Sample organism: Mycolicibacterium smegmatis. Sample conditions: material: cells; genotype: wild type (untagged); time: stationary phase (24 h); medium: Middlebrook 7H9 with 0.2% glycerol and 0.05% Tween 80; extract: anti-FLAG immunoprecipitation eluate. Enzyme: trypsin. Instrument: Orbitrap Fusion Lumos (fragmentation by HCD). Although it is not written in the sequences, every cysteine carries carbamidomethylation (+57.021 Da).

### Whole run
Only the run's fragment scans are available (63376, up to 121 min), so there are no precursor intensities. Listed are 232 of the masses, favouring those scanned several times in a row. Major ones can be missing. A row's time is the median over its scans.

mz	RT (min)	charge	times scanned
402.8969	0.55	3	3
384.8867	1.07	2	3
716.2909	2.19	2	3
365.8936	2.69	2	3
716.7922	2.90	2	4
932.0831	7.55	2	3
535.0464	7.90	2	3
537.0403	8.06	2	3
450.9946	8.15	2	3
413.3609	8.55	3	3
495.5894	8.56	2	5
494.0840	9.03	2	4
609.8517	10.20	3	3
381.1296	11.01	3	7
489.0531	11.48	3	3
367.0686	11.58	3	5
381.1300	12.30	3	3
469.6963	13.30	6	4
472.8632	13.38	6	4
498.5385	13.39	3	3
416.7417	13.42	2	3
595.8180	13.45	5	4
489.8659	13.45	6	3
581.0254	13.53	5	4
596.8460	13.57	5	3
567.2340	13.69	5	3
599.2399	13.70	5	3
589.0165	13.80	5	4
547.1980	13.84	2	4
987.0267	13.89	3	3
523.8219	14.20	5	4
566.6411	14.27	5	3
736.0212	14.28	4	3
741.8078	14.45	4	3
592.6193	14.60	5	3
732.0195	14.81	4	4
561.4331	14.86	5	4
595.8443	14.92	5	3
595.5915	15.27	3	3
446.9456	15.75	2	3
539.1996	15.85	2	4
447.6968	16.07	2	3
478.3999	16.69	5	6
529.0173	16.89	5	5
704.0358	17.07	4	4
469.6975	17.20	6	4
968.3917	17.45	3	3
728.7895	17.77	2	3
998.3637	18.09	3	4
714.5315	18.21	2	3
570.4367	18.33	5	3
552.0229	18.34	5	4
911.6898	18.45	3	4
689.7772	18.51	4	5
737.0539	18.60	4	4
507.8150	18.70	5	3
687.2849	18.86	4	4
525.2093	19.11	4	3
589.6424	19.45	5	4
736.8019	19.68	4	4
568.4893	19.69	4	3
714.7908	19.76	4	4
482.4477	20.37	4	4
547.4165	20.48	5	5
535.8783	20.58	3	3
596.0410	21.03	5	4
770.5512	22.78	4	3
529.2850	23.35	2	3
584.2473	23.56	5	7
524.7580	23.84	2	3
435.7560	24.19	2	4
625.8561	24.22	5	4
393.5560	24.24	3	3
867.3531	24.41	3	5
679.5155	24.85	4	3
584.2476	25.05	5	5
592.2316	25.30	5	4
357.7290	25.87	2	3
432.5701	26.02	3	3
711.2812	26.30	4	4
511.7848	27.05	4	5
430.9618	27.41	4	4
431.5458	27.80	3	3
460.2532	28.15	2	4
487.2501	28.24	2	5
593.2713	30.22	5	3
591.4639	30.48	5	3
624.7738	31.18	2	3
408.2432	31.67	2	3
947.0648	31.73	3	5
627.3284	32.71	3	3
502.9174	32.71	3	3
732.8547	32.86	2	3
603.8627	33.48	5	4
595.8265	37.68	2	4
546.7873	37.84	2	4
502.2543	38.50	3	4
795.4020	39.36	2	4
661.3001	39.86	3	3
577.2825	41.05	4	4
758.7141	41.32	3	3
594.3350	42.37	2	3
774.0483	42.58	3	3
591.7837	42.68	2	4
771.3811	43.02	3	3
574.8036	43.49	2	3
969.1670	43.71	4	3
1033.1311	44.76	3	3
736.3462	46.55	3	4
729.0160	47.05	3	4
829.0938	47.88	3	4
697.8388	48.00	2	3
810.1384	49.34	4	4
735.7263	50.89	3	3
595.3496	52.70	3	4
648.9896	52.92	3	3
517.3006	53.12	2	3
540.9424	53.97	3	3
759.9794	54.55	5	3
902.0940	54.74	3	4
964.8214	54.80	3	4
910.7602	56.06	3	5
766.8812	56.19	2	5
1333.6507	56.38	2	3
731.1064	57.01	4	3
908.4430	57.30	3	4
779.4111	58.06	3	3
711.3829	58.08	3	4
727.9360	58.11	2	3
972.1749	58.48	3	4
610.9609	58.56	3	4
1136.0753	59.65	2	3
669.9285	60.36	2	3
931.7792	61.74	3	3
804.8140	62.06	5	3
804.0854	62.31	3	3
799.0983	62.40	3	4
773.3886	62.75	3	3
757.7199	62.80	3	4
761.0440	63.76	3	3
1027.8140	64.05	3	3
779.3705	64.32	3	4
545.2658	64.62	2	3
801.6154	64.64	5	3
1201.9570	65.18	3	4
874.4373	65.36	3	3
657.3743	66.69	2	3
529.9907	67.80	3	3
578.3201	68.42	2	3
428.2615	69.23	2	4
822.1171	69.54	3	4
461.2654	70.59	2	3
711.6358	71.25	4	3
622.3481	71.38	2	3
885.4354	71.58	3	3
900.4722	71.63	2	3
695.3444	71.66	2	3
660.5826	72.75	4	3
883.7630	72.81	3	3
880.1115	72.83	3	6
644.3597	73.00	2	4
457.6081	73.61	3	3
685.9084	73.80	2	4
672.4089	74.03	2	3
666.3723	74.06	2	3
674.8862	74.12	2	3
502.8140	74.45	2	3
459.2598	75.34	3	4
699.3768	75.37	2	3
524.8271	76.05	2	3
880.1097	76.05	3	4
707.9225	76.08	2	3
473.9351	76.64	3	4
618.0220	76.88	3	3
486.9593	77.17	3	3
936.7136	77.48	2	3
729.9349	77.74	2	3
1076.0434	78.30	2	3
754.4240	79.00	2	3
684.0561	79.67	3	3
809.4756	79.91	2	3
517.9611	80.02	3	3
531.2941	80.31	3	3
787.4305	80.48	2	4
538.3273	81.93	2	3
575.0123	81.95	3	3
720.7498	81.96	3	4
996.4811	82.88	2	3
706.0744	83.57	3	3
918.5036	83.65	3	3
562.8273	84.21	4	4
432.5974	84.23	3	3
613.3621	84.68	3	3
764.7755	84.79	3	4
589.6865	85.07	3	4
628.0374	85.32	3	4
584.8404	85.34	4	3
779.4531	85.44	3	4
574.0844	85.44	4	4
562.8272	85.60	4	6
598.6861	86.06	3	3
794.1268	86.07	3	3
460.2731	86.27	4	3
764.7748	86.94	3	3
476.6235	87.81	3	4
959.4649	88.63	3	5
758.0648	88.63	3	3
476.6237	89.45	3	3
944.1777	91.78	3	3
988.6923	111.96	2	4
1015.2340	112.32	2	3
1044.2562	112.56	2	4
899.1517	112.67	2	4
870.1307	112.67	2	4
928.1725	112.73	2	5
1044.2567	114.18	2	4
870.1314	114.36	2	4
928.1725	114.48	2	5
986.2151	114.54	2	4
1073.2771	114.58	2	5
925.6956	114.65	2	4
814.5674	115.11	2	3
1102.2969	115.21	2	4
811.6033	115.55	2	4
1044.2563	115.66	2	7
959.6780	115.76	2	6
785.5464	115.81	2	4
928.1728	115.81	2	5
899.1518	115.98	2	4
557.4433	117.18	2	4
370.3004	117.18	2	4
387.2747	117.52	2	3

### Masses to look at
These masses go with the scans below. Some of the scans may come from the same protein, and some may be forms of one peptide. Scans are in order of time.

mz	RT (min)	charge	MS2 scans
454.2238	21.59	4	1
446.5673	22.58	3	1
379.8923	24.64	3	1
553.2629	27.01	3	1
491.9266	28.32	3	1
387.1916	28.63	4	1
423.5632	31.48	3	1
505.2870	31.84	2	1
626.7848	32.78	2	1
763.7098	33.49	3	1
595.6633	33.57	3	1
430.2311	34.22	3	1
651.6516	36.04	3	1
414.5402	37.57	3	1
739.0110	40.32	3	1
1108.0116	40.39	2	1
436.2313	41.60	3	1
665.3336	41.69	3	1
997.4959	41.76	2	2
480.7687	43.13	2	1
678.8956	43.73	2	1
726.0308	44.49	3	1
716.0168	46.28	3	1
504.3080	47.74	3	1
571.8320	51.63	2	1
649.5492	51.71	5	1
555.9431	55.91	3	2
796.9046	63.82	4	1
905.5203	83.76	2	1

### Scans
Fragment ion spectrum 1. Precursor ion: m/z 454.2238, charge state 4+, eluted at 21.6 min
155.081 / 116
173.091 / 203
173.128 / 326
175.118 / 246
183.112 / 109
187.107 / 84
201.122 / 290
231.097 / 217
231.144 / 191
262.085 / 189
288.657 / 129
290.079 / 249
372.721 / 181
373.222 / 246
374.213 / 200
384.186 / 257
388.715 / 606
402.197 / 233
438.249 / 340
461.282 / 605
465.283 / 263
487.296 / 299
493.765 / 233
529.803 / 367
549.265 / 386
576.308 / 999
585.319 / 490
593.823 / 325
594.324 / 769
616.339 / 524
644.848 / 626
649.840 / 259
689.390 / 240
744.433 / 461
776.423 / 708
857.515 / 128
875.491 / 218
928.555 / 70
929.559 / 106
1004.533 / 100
Ranked matches: {"KGDTFTCEVSIDGTKR": "99%"}
Source protein: DUF4333 domain-containing protein (MSMEG_3884, A0QZ37)
Ions assigned: y5 (576.308), y7 (776.423), y7^2 (388.715), y4 (461.282), b5 (549.265), y8^2 (438.249), SI-CO internal (173.128), SI internal (201.122), b4-H2O (384.186), CE internal (290.079), y1 (175.118), y6 (689.390), y9-H2O^2 (493.765), b4 (402.197), y8 (875.491), y4^2 (231.144), TC internal (262.085), y5^2 (288.657), SI-H2O internal (183.112), y9 (1004.533), VS internal (187.107)
Probable second peptide in the scan: ATEEAIKELQAR, charge 3, m/z 453.58; its peaks: b2 (173.091), y3 (374.213), y4 (487.296), y5 (616.339), y6 (744.433), y7 (857.515), y8 (928.555)

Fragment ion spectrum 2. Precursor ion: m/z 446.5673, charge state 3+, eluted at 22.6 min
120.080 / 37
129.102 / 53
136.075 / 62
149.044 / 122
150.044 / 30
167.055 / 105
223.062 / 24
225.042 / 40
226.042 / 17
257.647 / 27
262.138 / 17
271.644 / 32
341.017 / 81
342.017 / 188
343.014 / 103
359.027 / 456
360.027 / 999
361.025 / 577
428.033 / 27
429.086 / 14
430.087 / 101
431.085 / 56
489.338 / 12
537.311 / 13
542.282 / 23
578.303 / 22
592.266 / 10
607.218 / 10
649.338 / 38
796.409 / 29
Ranked matches: {"HLGPHFAAQGFR": "90%"}
Source protein: Hydrolase, alpha/beta fold family protein (MSMEG_1998, A0QTX4)
Ions assigned: y6 (649.338), immonium F (120.080), b5^2 (271.644), y7 (796.409), b5 (542.282), y5 (578.303)

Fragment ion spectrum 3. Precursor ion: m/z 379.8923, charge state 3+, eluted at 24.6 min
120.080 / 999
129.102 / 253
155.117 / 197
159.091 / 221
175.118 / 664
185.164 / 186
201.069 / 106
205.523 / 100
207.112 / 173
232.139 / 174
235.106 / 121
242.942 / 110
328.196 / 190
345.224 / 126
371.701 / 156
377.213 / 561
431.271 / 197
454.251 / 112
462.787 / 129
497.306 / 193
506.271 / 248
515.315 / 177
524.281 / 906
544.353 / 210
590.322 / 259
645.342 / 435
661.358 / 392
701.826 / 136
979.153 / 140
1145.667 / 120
Ranked matches: {"KLVSSVFTTR": "90%"}
Source protein: Steroid C26-monooxygenase (cyp140, I7G3R5)
Ions assigned: immonium F (120.080), y4 (524.281), y1 (175.118), y3 (377.213), y4-H2O (506.271), b5-H2O (497.306), b5 (515.315)

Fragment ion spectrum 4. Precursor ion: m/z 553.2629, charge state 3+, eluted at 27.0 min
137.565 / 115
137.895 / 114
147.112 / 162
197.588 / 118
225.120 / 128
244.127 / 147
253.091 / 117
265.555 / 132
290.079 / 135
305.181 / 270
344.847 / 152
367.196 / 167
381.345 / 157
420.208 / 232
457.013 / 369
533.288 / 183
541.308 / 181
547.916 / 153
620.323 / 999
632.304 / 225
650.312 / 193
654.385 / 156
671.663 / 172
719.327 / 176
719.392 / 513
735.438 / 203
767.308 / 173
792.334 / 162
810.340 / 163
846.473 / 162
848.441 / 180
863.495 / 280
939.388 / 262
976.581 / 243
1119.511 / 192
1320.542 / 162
Relative to scan 1, this peptide measures about 156.10 Da lighter. Shifted by that mass: that scan's y4 to 305.181 (y3 here), y5 to 420.208 (y4 here), y6 to 533.288 (y5 here), y7 to 620.323 (y6 here), y8 to 719.392 (y7 here).
Ranked matches: {"KGDTFTCEVSIDGTK": "99%"}
Source protein: DUF4333 domain-containing protein (MSMEG_3884, A0QZ37)
Ions assigned: y6 (620.323), y7 (719.392), y3 (305.181), b8 (939.388), y4 (420.208), b6-H2O (632.304), b6 (650.312), y5 (533.288), y8 (848.441), b7 (810.340), y1 (147.112), b7-H2O (792.334), CE internal (290.079)
Probable second peptide in the scan: KLQLVGVGYK, charge 2, m/z 552.84; its peaks: y3 (367.196), y7 (735.438), y8 (863.495), y9 (976.581)

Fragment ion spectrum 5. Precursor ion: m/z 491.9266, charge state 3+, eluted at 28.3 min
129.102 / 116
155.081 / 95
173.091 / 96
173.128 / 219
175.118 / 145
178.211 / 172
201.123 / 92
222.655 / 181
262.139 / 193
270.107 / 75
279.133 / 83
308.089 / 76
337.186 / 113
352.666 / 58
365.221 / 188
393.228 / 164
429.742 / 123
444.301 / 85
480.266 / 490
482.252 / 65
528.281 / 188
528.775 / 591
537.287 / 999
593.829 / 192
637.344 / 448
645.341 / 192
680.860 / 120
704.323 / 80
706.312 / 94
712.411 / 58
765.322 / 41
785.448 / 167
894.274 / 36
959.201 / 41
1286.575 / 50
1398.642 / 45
Ranked matches: {"EASLNTEVADLRR": "99%"}
Source protein: DUF881 domain-containing protein (MSMEI_3563, I7GA55)
Ions assigned: y9^2 (537.287), y9-NH3^2 (528.775), y8^2 (480.266), y11^2 (637.344), SL-CO internal (173.128), y10^2 (593.829), y6^2 (365.221), y9-H2O^2 (528.281), y3^2 (222.655), y1 (175.118), y7^2 (429.742), a2 (173.091), SL internal (201.123), y3 (444.301), b3-H2O (270.107), y6-NH3 (712.411)

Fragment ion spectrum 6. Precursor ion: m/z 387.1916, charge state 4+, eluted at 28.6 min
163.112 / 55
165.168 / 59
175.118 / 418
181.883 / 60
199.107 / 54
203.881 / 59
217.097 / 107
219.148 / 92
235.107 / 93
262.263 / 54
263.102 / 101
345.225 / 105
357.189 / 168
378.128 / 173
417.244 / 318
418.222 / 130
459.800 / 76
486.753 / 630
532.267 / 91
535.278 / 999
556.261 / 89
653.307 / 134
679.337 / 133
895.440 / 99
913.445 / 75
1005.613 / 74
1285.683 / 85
Ranked matches: {"VFDDPHRFDIER": "99%"}
Source protein: Steroid C26-monooxygenase (cyp140, I7G3R5)
Ions assigned: y8^2 (535.278), y7^2 (486.753), y1 (175.118), y3 (417.244), FDD internal (378.128), y8^3 (357.189), y5 (679.337), y6^2 (418.222), FD internal (263.102), FD-CO internal (235.107), a2 (219.148), y4 (532.267), HRFD internal (556.261)

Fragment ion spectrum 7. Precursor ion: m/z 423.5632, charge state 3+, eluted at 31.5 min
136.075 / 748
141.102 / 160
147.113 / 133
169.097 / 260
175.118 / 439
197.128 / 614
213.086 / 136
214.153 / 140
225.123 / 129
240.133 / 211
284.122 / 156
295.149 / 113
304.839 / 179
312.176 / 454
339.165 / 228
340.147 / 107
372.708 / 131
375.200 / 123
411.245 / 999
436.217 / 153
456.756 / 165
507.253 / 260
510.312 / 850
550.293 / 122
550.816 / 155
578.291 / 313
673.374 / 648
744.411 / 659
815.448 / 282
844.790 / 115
Ranked matches: {"QLDPAAYVVHR": "99%"}
Source protein: Conserved alanine rich transmembrane protein (MSMEI_2695, I7FK78)
Ions assigned: y3 (411.245), y4 (510.312), immonium Y (136.075), y6 (744.411), y5 (673.374), y2 (312.176), y1 (175.118), b6-H2O (578.291), y7 (815.448), b5-H2O (507.253), PA internal (169.097), b3-H2O (339.165), PAA internal (240.133), y8^3 (304.839), y8^2 (456.756), PA-CO internal (141.102), DPA internal (284.122), b4-H2O (436.217), a2 (214.153), DP internal (213.086), y6^2 (372.708), b2-NH3 (225.123), y2-NH3 (295.149), b3-NH3 (340.147)

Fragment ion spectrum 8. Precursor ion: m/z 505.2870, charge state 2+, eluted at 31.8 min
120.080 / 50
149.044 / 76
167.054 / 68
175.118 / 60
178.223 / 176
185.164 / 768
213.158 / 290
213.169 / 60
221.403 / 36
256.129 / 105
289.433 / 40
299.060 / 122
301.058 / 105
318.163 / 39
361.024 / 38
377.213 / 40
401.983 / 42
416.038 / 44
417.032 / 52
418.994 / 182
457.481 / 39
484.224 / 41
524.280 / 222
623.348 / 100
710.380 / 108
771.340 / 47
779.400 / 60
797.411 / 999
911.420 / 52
Against scan 3, the neutral mass is about 128.10 Da lighter. The peaks in common include scan 3's y1, y3 and y4.
Ranked matches: {"LVSSVFTTR": "99%"}
Source protein: Steroid C26-monooxygenase (cyp140, I7G3R5)
Ions assigned: y7 (797.411), a2 (185.164), b2 (213.158), y4 (524.280), y6 (710.380), y5 (623.348), y7-H2O (779.400), y1 (175.118), immonium F (120.080), y3 (377.213)

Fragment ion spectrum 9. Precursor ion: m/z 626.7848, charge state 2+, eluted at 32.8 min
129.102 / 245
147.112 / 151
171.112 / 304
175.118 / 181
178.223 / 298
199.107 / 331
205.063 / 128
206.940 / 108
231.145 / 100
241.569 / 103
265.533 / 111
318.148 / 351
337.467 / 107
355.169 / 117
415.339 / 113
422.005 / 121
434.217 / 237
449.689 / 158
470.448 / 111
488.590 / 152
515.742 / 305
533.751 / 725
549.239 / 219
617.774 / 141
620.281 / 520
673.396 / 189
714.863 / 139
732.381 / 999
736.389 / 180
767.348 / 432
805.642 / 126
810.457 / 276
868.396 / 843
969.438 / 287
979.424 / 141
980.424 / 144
Ranked matches: {"ADPTTFADQMR": "99%"}
Source protein: Steroid C26-monooxygenase (cyp140, I7G3R5)
Ions assigned: y7 (868.396), y9^2 (533.751), y5 (620.281), y6 (767.348), y8 (969.438), y3 (434.217), y4 (549.239), y1 (175.118), parent-H2O^2 (617.774)

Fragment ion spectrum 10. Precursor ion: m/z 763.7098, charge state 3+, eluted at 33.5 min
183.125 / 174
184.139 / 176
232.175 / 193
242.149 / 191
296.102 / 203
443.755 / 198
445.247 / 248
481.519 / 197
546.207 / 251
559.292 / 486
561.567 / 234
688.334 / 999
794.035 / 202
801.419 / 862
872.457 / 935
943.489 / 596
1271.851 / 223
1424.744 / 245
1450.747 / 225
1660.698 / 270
Ranked matches: {"TLQELQASGSSDQAAIENAQAR as its M+1 isotope": "90%"}
Source protein: DUF881 domain-containing protein (MSMEI_3563, I7GA55)
Ions assigned: y6 (688.334), y8 (872.457), y7 (801.419), y9 (943.489), y5 (559.292), y4 (445.247), LQ internal (242.149)

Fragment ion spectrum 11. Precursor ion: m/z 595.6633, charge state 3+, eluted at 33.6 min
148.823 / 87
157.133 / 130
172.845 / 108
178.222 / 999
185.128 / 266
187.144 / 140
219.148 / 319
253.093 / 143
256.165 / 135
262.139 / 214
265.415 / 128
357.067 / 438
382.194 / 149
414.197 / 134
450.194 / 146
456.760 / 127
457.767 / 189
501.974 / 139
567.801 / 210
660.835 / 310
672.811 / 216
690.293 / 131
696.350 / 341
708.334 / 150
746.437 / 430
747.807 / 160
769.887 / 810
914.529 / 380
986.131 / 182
Ranked matches: {"LATTAPTTNPASASAVLAK": "60%", "other": "40%"}
Source protein: Fatty-acid-CoA ligase FadD6 (fadD6, I7GER0), if the peptide is right
Ions assigned: y8 (746.437), y10 (914.529), b2 (185.128), y10^2 (457.767), a2 (157.133)

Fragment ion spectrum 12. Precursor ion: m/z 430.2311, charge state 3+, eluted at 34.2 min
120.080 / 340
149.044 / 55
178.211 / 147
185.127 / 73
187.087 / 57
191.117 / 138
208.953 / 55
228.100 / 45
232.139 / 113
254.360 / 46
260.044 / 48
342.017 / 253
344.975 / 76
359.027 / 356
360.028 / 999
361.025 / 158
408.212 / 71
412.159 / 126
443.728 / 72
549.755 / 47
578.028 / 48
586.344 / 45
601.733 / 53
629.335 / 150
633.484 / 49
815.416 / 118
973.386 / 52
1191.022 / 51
Ranked matches: {"FAALAWGPKDGR": "90%"}
Source protein: Hydrolase, alpha/beta fold family protein (MSMEG_1998, A0QTX4)
Ions assigned: immonium F (120.080), y6 (629.335), a2 (191.117), y7 (815.416), y2 (232.139), y8^2 (443.728), y7^2 (408.212)

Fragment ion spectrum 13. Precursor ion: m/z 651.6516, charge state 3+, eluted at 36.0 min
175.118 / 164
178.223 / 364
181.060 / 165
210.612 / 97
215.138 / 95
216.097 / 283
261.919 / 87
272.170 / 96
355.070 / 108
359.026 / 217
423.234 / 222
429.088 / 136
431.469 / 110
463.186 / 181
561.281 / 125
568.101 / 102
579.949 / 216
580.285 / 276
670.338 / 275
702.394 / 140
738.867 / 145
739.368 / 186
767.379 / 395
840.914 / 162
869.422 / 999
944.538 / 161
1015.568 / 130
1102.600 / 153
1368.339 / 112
Ranked matches: {"SQGFGHAAFADRLGDTFR": "90%"}
Source protein: Fatty-acid-CoA ligase FadD6 (fadD6, I7GER0)
Ions assigned: y16^2 (869.422), y14^2 (767.379), b2 (216.097), y16^3 M+1 (580.285), y12^2 (670.338), y3 (423.234), y16^3 (579.949), y13^2 M+1 (739.368), y1 (175.118), y15^2 (840.914), y13^2 (738.867)

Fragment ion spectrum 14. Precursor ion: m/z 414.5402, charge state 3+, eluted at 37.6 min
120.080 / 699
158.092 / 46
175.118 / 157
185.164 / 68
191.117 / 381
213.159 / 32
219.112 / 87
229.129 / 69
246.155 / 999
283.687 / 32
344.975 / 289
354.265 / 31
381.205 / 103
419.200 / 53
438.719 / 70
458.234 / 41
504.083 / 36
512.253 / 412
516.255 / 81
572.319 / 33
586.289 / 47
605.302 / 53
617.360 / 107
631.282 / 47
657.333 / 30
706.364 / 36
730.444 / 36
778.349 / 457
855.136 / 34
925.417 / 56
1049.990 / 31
Ranked matches: {"AFFDRFPDAR": "99%"}
Source protein: Steroid C26-monooxygenase (cyp140, I7G3R5)
Ions assigned: y2 (246.155), immonium F (120.080), y8^2 (512.253), a2 (191.117), y1 (175.118), y6^2 (381.205), b2 (219.112), DRFP internal (516.255), y7^2 (438.719), y2-NH3 (229.129), FDR internal (419.200), y5 (605.302), y1-NH3 (158.092), y4 (458.234)

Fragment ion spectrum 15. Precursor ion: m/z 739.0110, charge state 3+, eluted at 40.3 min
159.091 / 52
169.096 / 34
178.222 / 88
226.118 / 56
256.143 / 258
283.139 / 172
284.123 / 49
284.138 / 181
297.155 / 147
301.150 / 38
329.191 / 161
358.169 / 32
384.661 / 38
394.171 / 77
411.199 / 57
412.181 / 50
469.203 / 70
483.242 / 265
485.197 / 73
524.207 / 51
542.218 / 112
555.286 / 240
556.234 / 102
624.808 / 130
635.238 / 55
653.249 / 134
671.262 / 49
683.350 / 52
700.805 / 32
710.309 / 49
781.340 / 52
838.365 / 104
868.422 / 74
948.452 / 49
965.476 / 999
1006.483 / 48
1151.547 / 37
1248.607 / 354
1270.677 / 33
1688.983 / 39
Ranked matches: {"(ac)-SGPQGSDPAQPWPGQQPEPGR": "99%"}
Source protein: DUF4333 domain-containing protein (MSMEG_3884, A0QZ37)
Ions assigned: y9 (965.476), y11 (1248.607), y9^2 (483.242), PW-CO internal (256.143), y5 (555.286), PW internal (284.138), GPQ internal (283.139), y3 (329.191), PAQ internal (297.155), b7-H2O (653.249), y11^2 (624.808), b6 (556.234), b4-H2O (394.171), y8 (868.422), PQGSD internal (485.197), b5 (469.203), PGQQ internal (411.199), PQ internal (226.118), y6 (683.350), immonium W (159.091), b4 (412.181), b3 (284.123), y9-NH3 (948.452), b7 (671.262), y10 (1151.547), PA internal (169.096)

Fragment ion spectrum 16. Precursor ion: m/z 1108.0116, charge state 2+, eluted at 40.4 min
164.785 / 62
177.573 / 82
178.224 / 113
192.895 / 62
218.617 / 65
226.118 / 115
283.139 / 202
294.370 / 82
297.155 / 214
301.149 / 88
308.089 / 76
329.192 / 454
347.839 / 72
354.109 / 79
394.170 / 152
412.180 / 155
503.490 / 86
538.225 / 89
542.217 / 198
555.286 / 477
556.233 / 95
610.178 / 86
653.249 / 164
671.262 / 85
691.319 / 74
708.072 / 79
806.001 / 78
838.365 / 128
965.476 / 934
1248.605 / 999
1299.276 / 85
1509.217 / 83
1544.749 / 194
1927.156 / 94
The same neutral mass as scan 15, in a different charge state and at about the same time. The peaks in common include that scan's b4, b6, b7, y3, y5, y9 and y11.
Ranked matches: {"(ac)-SGPQGSDPAQPWPGQQPEPGR": "90%"}
Source protein: DUF4333 domain-containing protein (MSMEG_3884, A0QZ37)
Ions assigned: y11 (1248.605), y9 (965.476), y5 (555.286), y3 (329.192), PAQ internal (297.155), GPQ internal (283.139), y14 (1544.749), b7-H2O (653.249), b4 (412.180), b4-H2O (394.170), PQ internal (226.118), b6 (556.233), b6-H2O (538.225), b7 (671.262)

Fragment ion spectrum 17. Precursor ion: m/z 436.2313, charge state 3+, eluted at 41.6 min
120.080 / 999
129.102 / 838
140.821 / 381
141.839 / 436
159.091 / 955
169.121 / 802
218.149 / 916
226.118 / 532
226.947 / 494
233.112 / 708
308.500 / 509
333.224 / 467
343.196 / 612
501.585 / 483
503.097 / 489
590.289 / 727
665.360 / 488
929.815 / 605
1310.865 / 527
Ranked matches: not identified

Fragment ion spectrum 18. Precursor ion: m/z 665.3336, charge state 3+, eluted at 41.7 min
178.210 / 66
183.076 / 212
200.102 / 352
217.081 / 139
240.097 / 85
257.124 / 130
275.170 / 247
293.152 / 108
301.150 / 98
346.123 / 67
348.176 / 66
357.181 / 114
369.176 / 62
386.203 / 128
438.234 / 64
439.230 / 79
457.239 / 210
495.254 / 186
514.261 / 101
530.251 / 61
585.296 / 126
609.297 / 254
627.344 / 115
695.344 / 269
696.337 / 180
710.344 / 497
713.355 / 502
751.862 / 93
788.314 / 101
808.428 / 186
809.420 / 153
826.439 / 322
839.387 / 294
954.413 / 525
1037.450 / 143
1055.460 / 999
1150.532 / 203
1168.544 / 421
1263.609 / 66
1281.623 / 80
Ranked matches: {"AQTGVQQILTDETNGYGAK": "99%"}
Source protein: DUF4333 domain-containing protein (MSMEG_3884, A0QZ37)
Ions assigned: y10 (1055.460), y9 (954.413), b7 (713.355), y7 (710.344), y11 (1168.544), b2 (200.102), b8 (826.439), y8 (839.387), b7-H2O (695.344), y6 (609.297), y3 (275.170), b2-NH3 (183.076), b5 (457.239), y11-H2O (1150.532), y5 (495.254), b8-H2O (808.428), y10-H2O (1037.450), TD internal (217.081), QQ internal (257.124), QTGV internal (386.203), b6 (585.296), b3 (301.150), y12 (1281.623), b5-H2O (439.230), TDE internal (346.123), y12-H2O (1263.609), y4 (438.234)

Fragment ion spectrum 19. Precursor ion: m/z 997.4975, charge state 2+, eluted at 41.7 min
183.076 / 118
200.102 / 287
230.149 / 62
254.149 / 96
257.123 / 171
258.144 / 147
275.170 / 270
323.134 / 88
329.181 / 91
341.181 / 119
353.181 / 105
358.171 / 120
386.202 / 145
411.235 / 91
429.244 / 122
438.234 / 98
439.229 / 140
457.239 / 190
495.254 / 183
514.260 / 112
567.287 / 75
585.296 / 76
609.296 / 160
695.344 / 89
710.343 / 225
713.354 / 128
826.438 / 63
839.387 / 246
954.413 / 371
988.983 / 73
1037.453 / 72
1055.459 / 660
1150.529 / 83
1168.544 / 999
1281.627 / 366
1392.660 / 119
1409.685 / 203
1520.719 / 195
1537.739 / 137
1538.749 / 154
The same neutral mass as scan 18, in a different charge state and at about the same time. The peaks in common include that scan's y5, y6, y7, y8, y9, y10, y11 and y12.
Ranked matches: {"AQTGVQQILTDETNGYGAK": "98%"}
Source protein: DUF4333 domain-containing protein (MSMEG_3884, A0QZ37)
Ions assigned: y11 (1168.544), y10 (1055.459), y9 (954.413), y12 (1281.627), b2 (200.102), y3 (275.170), y8 (839.387), y7 (710.343), y13 (1409.685), y14-NH3 (1520.719), b5 (457.239), y5 (495.254), QQ internal (257.123), y6 (609.296), b15-H2O (1538.749), y3-NH3 (258.144), QTGV internal (386.202), b5-H2O (439.229), y14 (1537.739), b7 (713.354), a5 (429.244), b4 (358.171), y13-NH3 (1392.660), b2-NH3 (183.076), y4 (438.234), b7-H2O (695.344), y11-H2O (1150.529), b6 (585.296), b6-H2O (567.287), parent-NH3^2 (988.983), y10-H2O (1037.453), b8 (826.438)

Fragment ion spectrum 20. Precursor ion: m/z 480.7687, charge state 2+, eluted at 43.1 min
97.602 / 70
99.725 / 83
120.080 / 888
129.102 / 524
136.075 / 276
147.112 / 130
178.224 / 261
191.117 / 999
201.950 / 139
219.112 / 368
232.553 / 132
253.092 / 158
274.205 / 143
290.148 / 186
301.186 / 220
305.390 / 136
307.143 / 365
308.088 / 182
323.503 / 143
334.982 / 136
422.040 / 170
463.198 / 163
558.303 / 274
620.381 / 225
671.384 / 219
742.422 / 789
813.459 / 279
Ranked matches: {"FAALAWGPK": "99%"}
Source protein: Hydrolase, alpha/beta fold family protein (MSMEG_1998, A0QTX4)
Ions assigned: a2 (191.117), immonium F (120.080), y7 (742.422), y1-H2O (129.102), b2 (219.112), y8 (813.459), y5 (558.303), y3 (301.186), y6 (671.384), b3 (290.148), y1 (147.112)

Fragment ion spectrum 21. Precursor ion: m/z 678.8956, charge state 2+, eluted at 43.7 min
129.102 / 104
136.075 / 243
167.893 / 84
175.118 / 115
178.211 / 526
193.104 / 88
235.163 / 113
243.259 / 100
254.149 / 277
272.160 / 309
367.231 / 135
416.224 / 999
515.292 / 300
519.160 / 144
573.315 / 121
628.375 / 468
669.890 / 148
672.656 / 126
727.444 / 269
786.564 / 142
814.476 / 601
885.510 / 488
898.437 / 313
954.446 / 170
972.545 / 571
Ranked matches: {"IGTLSASVLVPGSR": "99%"}
Source protein: Hydrolase, alpha/beta fold family protein (MSMEG_1998, A0QTX4)
Ions assigned: y4 (416.224), y8 (814.476), y10 (972.545), y9 (885.510), y6 (628.375), b3 (272.160), y5 (515.292), b3-H2O (254.149), y7 (727.444), parent-H2O^2 (669.890), b4-H2O (367.231), y1 (175.118)

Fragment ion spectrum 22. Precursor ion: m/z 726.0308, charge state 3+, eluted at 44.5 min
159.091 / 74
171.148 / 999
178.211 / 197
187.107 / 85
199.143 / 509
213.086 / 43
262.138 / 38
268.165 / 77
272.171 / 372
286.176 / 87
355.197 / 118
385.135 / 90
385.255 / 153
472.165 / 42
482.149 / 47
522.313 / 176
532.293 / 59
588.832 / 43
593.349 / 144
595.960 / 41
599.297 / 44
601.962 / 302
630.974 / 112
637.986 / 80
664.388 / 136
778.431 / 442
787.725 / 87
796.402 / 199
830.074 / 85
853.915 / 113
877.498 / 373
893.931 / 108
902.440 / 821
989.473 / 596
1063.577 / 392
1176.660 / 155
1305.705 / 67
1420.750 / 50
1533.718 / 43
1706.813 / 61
Ranked matches: {"VVSSPDGDNELWVNAAHLPR": "99%"}
Source protein: Conserved alanine rich transmembrane protein (MSMEI_2695, I7FK78)
Ions assigned: a2 (171.148), y16^2 (902.440), y18^2 (989.473), b2 (199.143), y7 (778.431), y9 (1063.577), y8 (877.498), y2 (272.171), y14^2 (796.402), y4 (522.313), y10 (1176.660), y3 (385.255), y5 (593.349), y6 (664.388), b4-H2O (355.197), y15^2 (853.915), y17^3 (630.974), y16-NH3^2 (893.931), PDGD internal (385.135), b3 (286.176), VS internal (187.107), b3-H2O (268.165), immonium W (159.091), y11 (1305.705), y15 (1706.813), y9^2 (532.293), PD internal (213.086), y10^2 (588.832)

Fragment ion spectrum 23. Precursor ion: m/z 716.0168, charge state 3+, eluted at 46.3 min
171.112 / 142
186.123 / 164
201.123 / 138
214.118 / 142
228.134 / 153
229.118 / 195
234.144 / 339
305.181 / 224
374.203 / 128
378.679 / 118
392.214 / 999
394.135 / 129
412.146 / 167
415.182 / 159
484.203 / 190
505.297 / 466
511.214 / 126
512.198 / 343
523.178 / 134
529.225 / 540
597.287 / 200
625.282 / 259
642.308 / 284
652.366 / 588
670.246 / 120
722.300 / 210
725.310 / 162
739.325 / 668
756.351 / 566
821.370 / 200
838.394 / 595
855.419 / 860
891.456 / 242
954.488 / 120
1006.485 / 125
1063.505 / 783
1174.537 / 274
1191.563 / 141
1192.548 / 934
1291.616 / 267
Ranked matches: unassigned

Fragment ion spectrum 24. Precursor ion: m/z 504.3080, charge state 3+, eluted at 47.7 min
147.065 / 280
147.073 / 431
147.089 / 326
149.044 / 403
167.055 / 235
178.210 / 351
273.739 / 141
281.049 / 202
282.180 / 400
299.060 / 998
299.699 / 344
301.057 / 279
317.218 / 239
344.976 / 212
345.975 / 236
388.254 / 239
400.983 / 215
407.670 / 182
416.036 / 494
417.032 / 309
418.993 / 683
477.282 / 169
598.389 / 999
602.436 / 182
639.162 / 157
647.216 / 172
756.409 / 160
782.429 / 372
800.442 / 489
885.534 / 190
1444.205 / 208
Ranked matches: {"VLRGWSTLPIALGK": "90%"}
Source protein: Steroid C26-monooxygenase (cyp140, I7G3R5)
Ions assigned: y6 (598.389), b7 (800.442), PIA internal (282.180), b7-H2O (782.429), y6^2 (299.699), y4 (388.254), y3 (317.218)

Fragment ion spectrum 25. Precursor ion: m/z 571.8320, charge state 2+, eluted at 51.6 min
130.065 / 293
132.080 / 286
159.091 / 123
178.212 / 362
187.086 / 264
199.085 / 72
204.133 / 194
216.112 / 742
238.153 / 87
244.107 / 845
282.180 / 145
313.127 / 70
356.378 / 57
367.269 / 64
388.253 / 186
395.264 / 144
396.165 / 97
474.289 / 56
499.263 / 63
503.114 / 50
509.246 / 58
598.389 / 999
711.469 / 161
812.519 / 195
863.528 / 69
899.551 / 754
Ranked matches: {"GWSTLPIALGK": "99%"}
Source protein: Steroid C26-monooxygenase (cyp140, I7G3R5)
Ions assigned: y6 (598.389), b2 (244.107), y9 (899.551), a2 (216.112), y8 (812.519), y2 (204.133), y4 (388.253), y7 (711.469), PIA internal (282.180), LPIA internal (395.264), immonium W (159.091), b3-H2O (313.127)

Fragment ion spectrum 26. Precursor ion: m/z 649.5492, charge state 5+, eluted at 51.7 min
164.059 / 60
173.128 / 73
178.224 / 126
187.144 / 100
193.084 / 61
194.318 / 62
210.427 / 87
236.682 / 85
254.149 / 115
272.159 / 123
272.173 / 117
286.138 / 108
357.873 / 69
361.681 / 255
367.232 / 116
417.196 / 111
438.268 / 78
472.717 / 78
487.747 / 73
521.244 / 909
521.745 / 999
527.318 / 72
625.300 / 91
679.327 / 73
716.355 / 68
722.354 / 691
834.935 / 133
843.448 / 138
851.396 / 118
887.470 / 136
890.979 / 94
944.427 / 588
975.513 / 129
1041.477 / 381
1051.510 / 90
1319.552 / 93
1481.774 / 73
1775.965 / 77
Ranked matches: {"WIADKTNPGLLHPIEPPSLLSIEPPDHTR": "60%", "other": "40%"}
Source protein: Steroid C26-monooxygenase (cyp140, I7G3R5), if the peptide is right
Ions assigned: y6 (722.354), y6^2 (361.681), b15^2 (843.448), b15-NH3^2 (834.935), y7 (851.396), a2 (272.173), y7-H2O^2 (417.196), y5 (625.300), y9 (1051.510)
Probable second peptide in the scan: GLTLAAVDYPPDDELEAR, charge 3, m/z 648.99; its peaks: b3 (272.159), b6 (527.318), y8 (944.427), y9 (1041.477)

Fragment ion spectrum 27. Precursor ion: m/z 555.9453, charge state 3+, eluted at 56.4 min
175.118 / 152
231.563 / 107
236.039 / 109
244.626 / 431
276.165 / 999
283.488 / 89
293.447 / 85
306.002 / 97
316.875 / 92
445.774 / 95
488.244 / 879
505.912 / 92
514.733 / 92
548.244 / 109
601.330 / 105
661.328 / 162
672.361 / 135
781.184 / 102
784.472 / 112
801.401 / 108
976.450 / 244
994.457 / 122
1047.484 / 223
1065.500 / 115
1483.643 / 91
Ranked matches: {"EDLAHLWEALPDTR": "90%"}
Source protein: Hydrolase, alpha/beta fold family protein (MSMEG_1998, A0QTX4)
Ions assigned: y2 (276.165), y4 (488.244), y4^2 (244.626), b8-H2O (976.450), b9-H2O (1047.484), b6-H2O (661.328), y1 (175.118), y6 (672.361), b8 (994.457), b9 (1065.500), b5-H2O (548.244), y7 (801.401), y5 (601.330)

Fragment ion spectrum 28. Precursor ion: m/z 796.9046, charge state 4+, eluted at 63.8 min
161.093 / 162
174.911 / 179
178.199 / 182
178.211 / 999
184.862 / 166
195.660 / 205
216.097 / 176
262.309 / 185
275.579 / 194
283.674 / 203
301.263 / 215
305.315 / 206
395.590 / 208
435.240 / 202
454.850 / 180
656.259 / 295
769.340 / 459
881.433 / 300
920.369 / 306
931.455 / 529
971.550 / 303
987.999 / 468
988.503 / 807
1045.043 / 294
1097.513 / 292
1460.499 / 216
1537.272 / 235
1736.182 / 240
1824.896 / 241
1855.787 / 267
Ranked matches: {"RDPGDDLLSQIITASESGATGEPLTDRELK": "60%", "other": "40%"}
Source protein: Steroid C26-monooxygenase (cyp140, I7G3R5), if the peptide is right
Ions assigned: y19^2 M+1 (988.503), y18^2 (931.455), y19^2 (987.999), b7 (769.340), y8 (971.550), b6 (656.259), b10 (1097.513), SGA internal (216.097)

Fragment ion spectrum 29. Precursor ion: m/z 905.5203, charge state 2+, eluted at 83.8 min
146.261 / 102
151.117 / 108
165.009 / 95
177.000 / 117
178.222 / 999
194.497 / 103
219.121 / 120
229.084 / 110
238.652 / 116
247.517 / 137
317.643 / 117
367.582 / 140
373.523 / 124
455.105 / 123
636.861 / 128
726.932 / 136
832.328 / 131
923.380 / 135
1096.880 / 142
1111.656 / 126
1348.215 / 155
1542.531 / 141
Ranked matches: unassigned

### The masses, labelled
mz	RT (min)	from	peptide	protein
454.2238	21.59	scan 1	KGDTFTCEVSIDGTKR	DUF4333 domain-containing protein (A0QZ37)
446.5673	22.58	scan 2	HLGPHFAAQGFR	Hydrolase, alpha/beta fold family protein (A0QTX4)
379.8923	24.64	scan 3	KLVSSVFTTR	cyp140
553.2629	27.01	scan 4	KGDTFTCEVSIDGTK	DUF4333 domain-containing protein (A0QZ37)
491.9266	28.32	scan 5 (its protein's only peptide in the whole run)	EASLNTEVADLRR	DUF881 domain-containing protein (I7GA55) (rests on one peptide)
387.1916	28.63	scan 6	VFDDPHRFDIER	cyp140
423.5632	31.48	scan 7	QLDPAAYVVHR	Conserved alanine rich transmembrane protein (I7FK78)
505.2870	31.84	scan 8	LVSSVFTTR	cyp140
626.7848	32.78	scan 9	ADPTTFADQMR	cyp140
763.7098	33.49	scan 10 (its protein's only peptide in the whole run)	TLQELQASGSSDQAAIENAQAR as its M+1 isotope	DUF881 domain-containing protein (I7GA55) (rests on one peptide)
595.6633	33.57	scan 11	LATTAPTTNPASASAVLAK (uncertain)	fadD6, if the peptide is right
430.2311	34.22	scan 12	FAALAWGPKDGR	Hydrolase, alpha/beta fold family protein (A0QTX4)
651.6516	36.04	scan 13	SQGFGHAAFADRLGDTFR	fadD6
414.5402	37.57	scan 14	AFFDRFPDAR	cyp140
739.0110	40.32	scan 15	(ac)-SGPQGSDPAQPWPGQQPEPGR	DUF4333 domain-containing protein (A0QZ37)
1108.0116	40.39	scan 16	(ac)-SGPQGSDPAQPWPGQQPEPGR	DUF4333 domain-containing protein (A0QZ37)
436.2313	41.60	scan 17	unknown	-
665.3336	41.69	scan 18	AQTGVQQILTDETNGYGAK	DUF4333 domain-containing protein (A0QZ37)
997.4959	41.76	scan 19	AQTGVQQILTDETNGYGAK	DUF4333 domain-containing protein (A0QZ37)
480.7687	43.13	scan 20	FAALAWGPK	Hydrolase, alpha/beta fold family protein (A0QTX4)
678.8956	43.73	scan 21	IGTLSASVLVPGSR	Hydrolase, alpha/beta fold family protein (A0QTX4)
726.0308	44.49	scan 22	VVSSPDGDNELWVNAAHLPR	Conserved alanine rich transmembrane protein (I7FK78)
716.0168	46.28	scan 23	unknown	-
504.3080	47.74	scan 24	VLRGWSTLPIALGK	cyp140
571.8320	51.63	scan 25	GWSTLPIALGK	cyp140
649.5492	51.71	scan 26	WIADKTNPGLLHPIEPPSLLSIEPPDHTR (uncertain)	cyp140, if the peptide is right
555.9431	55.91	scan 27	EDLAHLWEALPDTR	Hydrolase, alpha/beta fold family protein (A0QTX4)
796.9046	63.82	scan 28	RDPGDDLLSQIITASESGATGEPLTDRELK (uncertain)	cyp140, if the peptide is right
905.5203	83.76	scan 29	unknown	-

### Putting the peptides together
- Scans 1, 4, 15, 16, 18 and 19: 4 peptides of DUF4333 domain-containing protein (MSMEG_3884, A0QZ37). These scans cover residues 16-36, 218-236 and 253-268 of its 287 residues.
- Scans 2, 12, 20, 21 and 27: 5 peptides of Hydrolase, alpha/beta fold family protein (MSMEG_1998, A0QTX4). These scans cover residues 16-27, 44-55, 190-203 and 255-268 of its 297 residues.
- Scans 3, 6, 8, 9, 14, 24 and 25: 7 peptides of Steroid C26-monooxygenase (cyp140, I7G3R5). These scans cover residues 39-49, 124-133, 354-365, 397-406 and 418-431 of its 438 residues. Scans 26 and 28 may belong here too.
- Scans 5 and 10: 2 peptides of DUF881 domain-containing protein (MSMEI_3563, I7GA55). These scans cover residues 98-132 of its 277 residues.
- Scans 7 and 22: 2 peptides of Conserved alanine rich transmembrane protein (MSMEI_2695, I7FK78). These scans cover residues 72-91 and 112-122 of its 159 residues.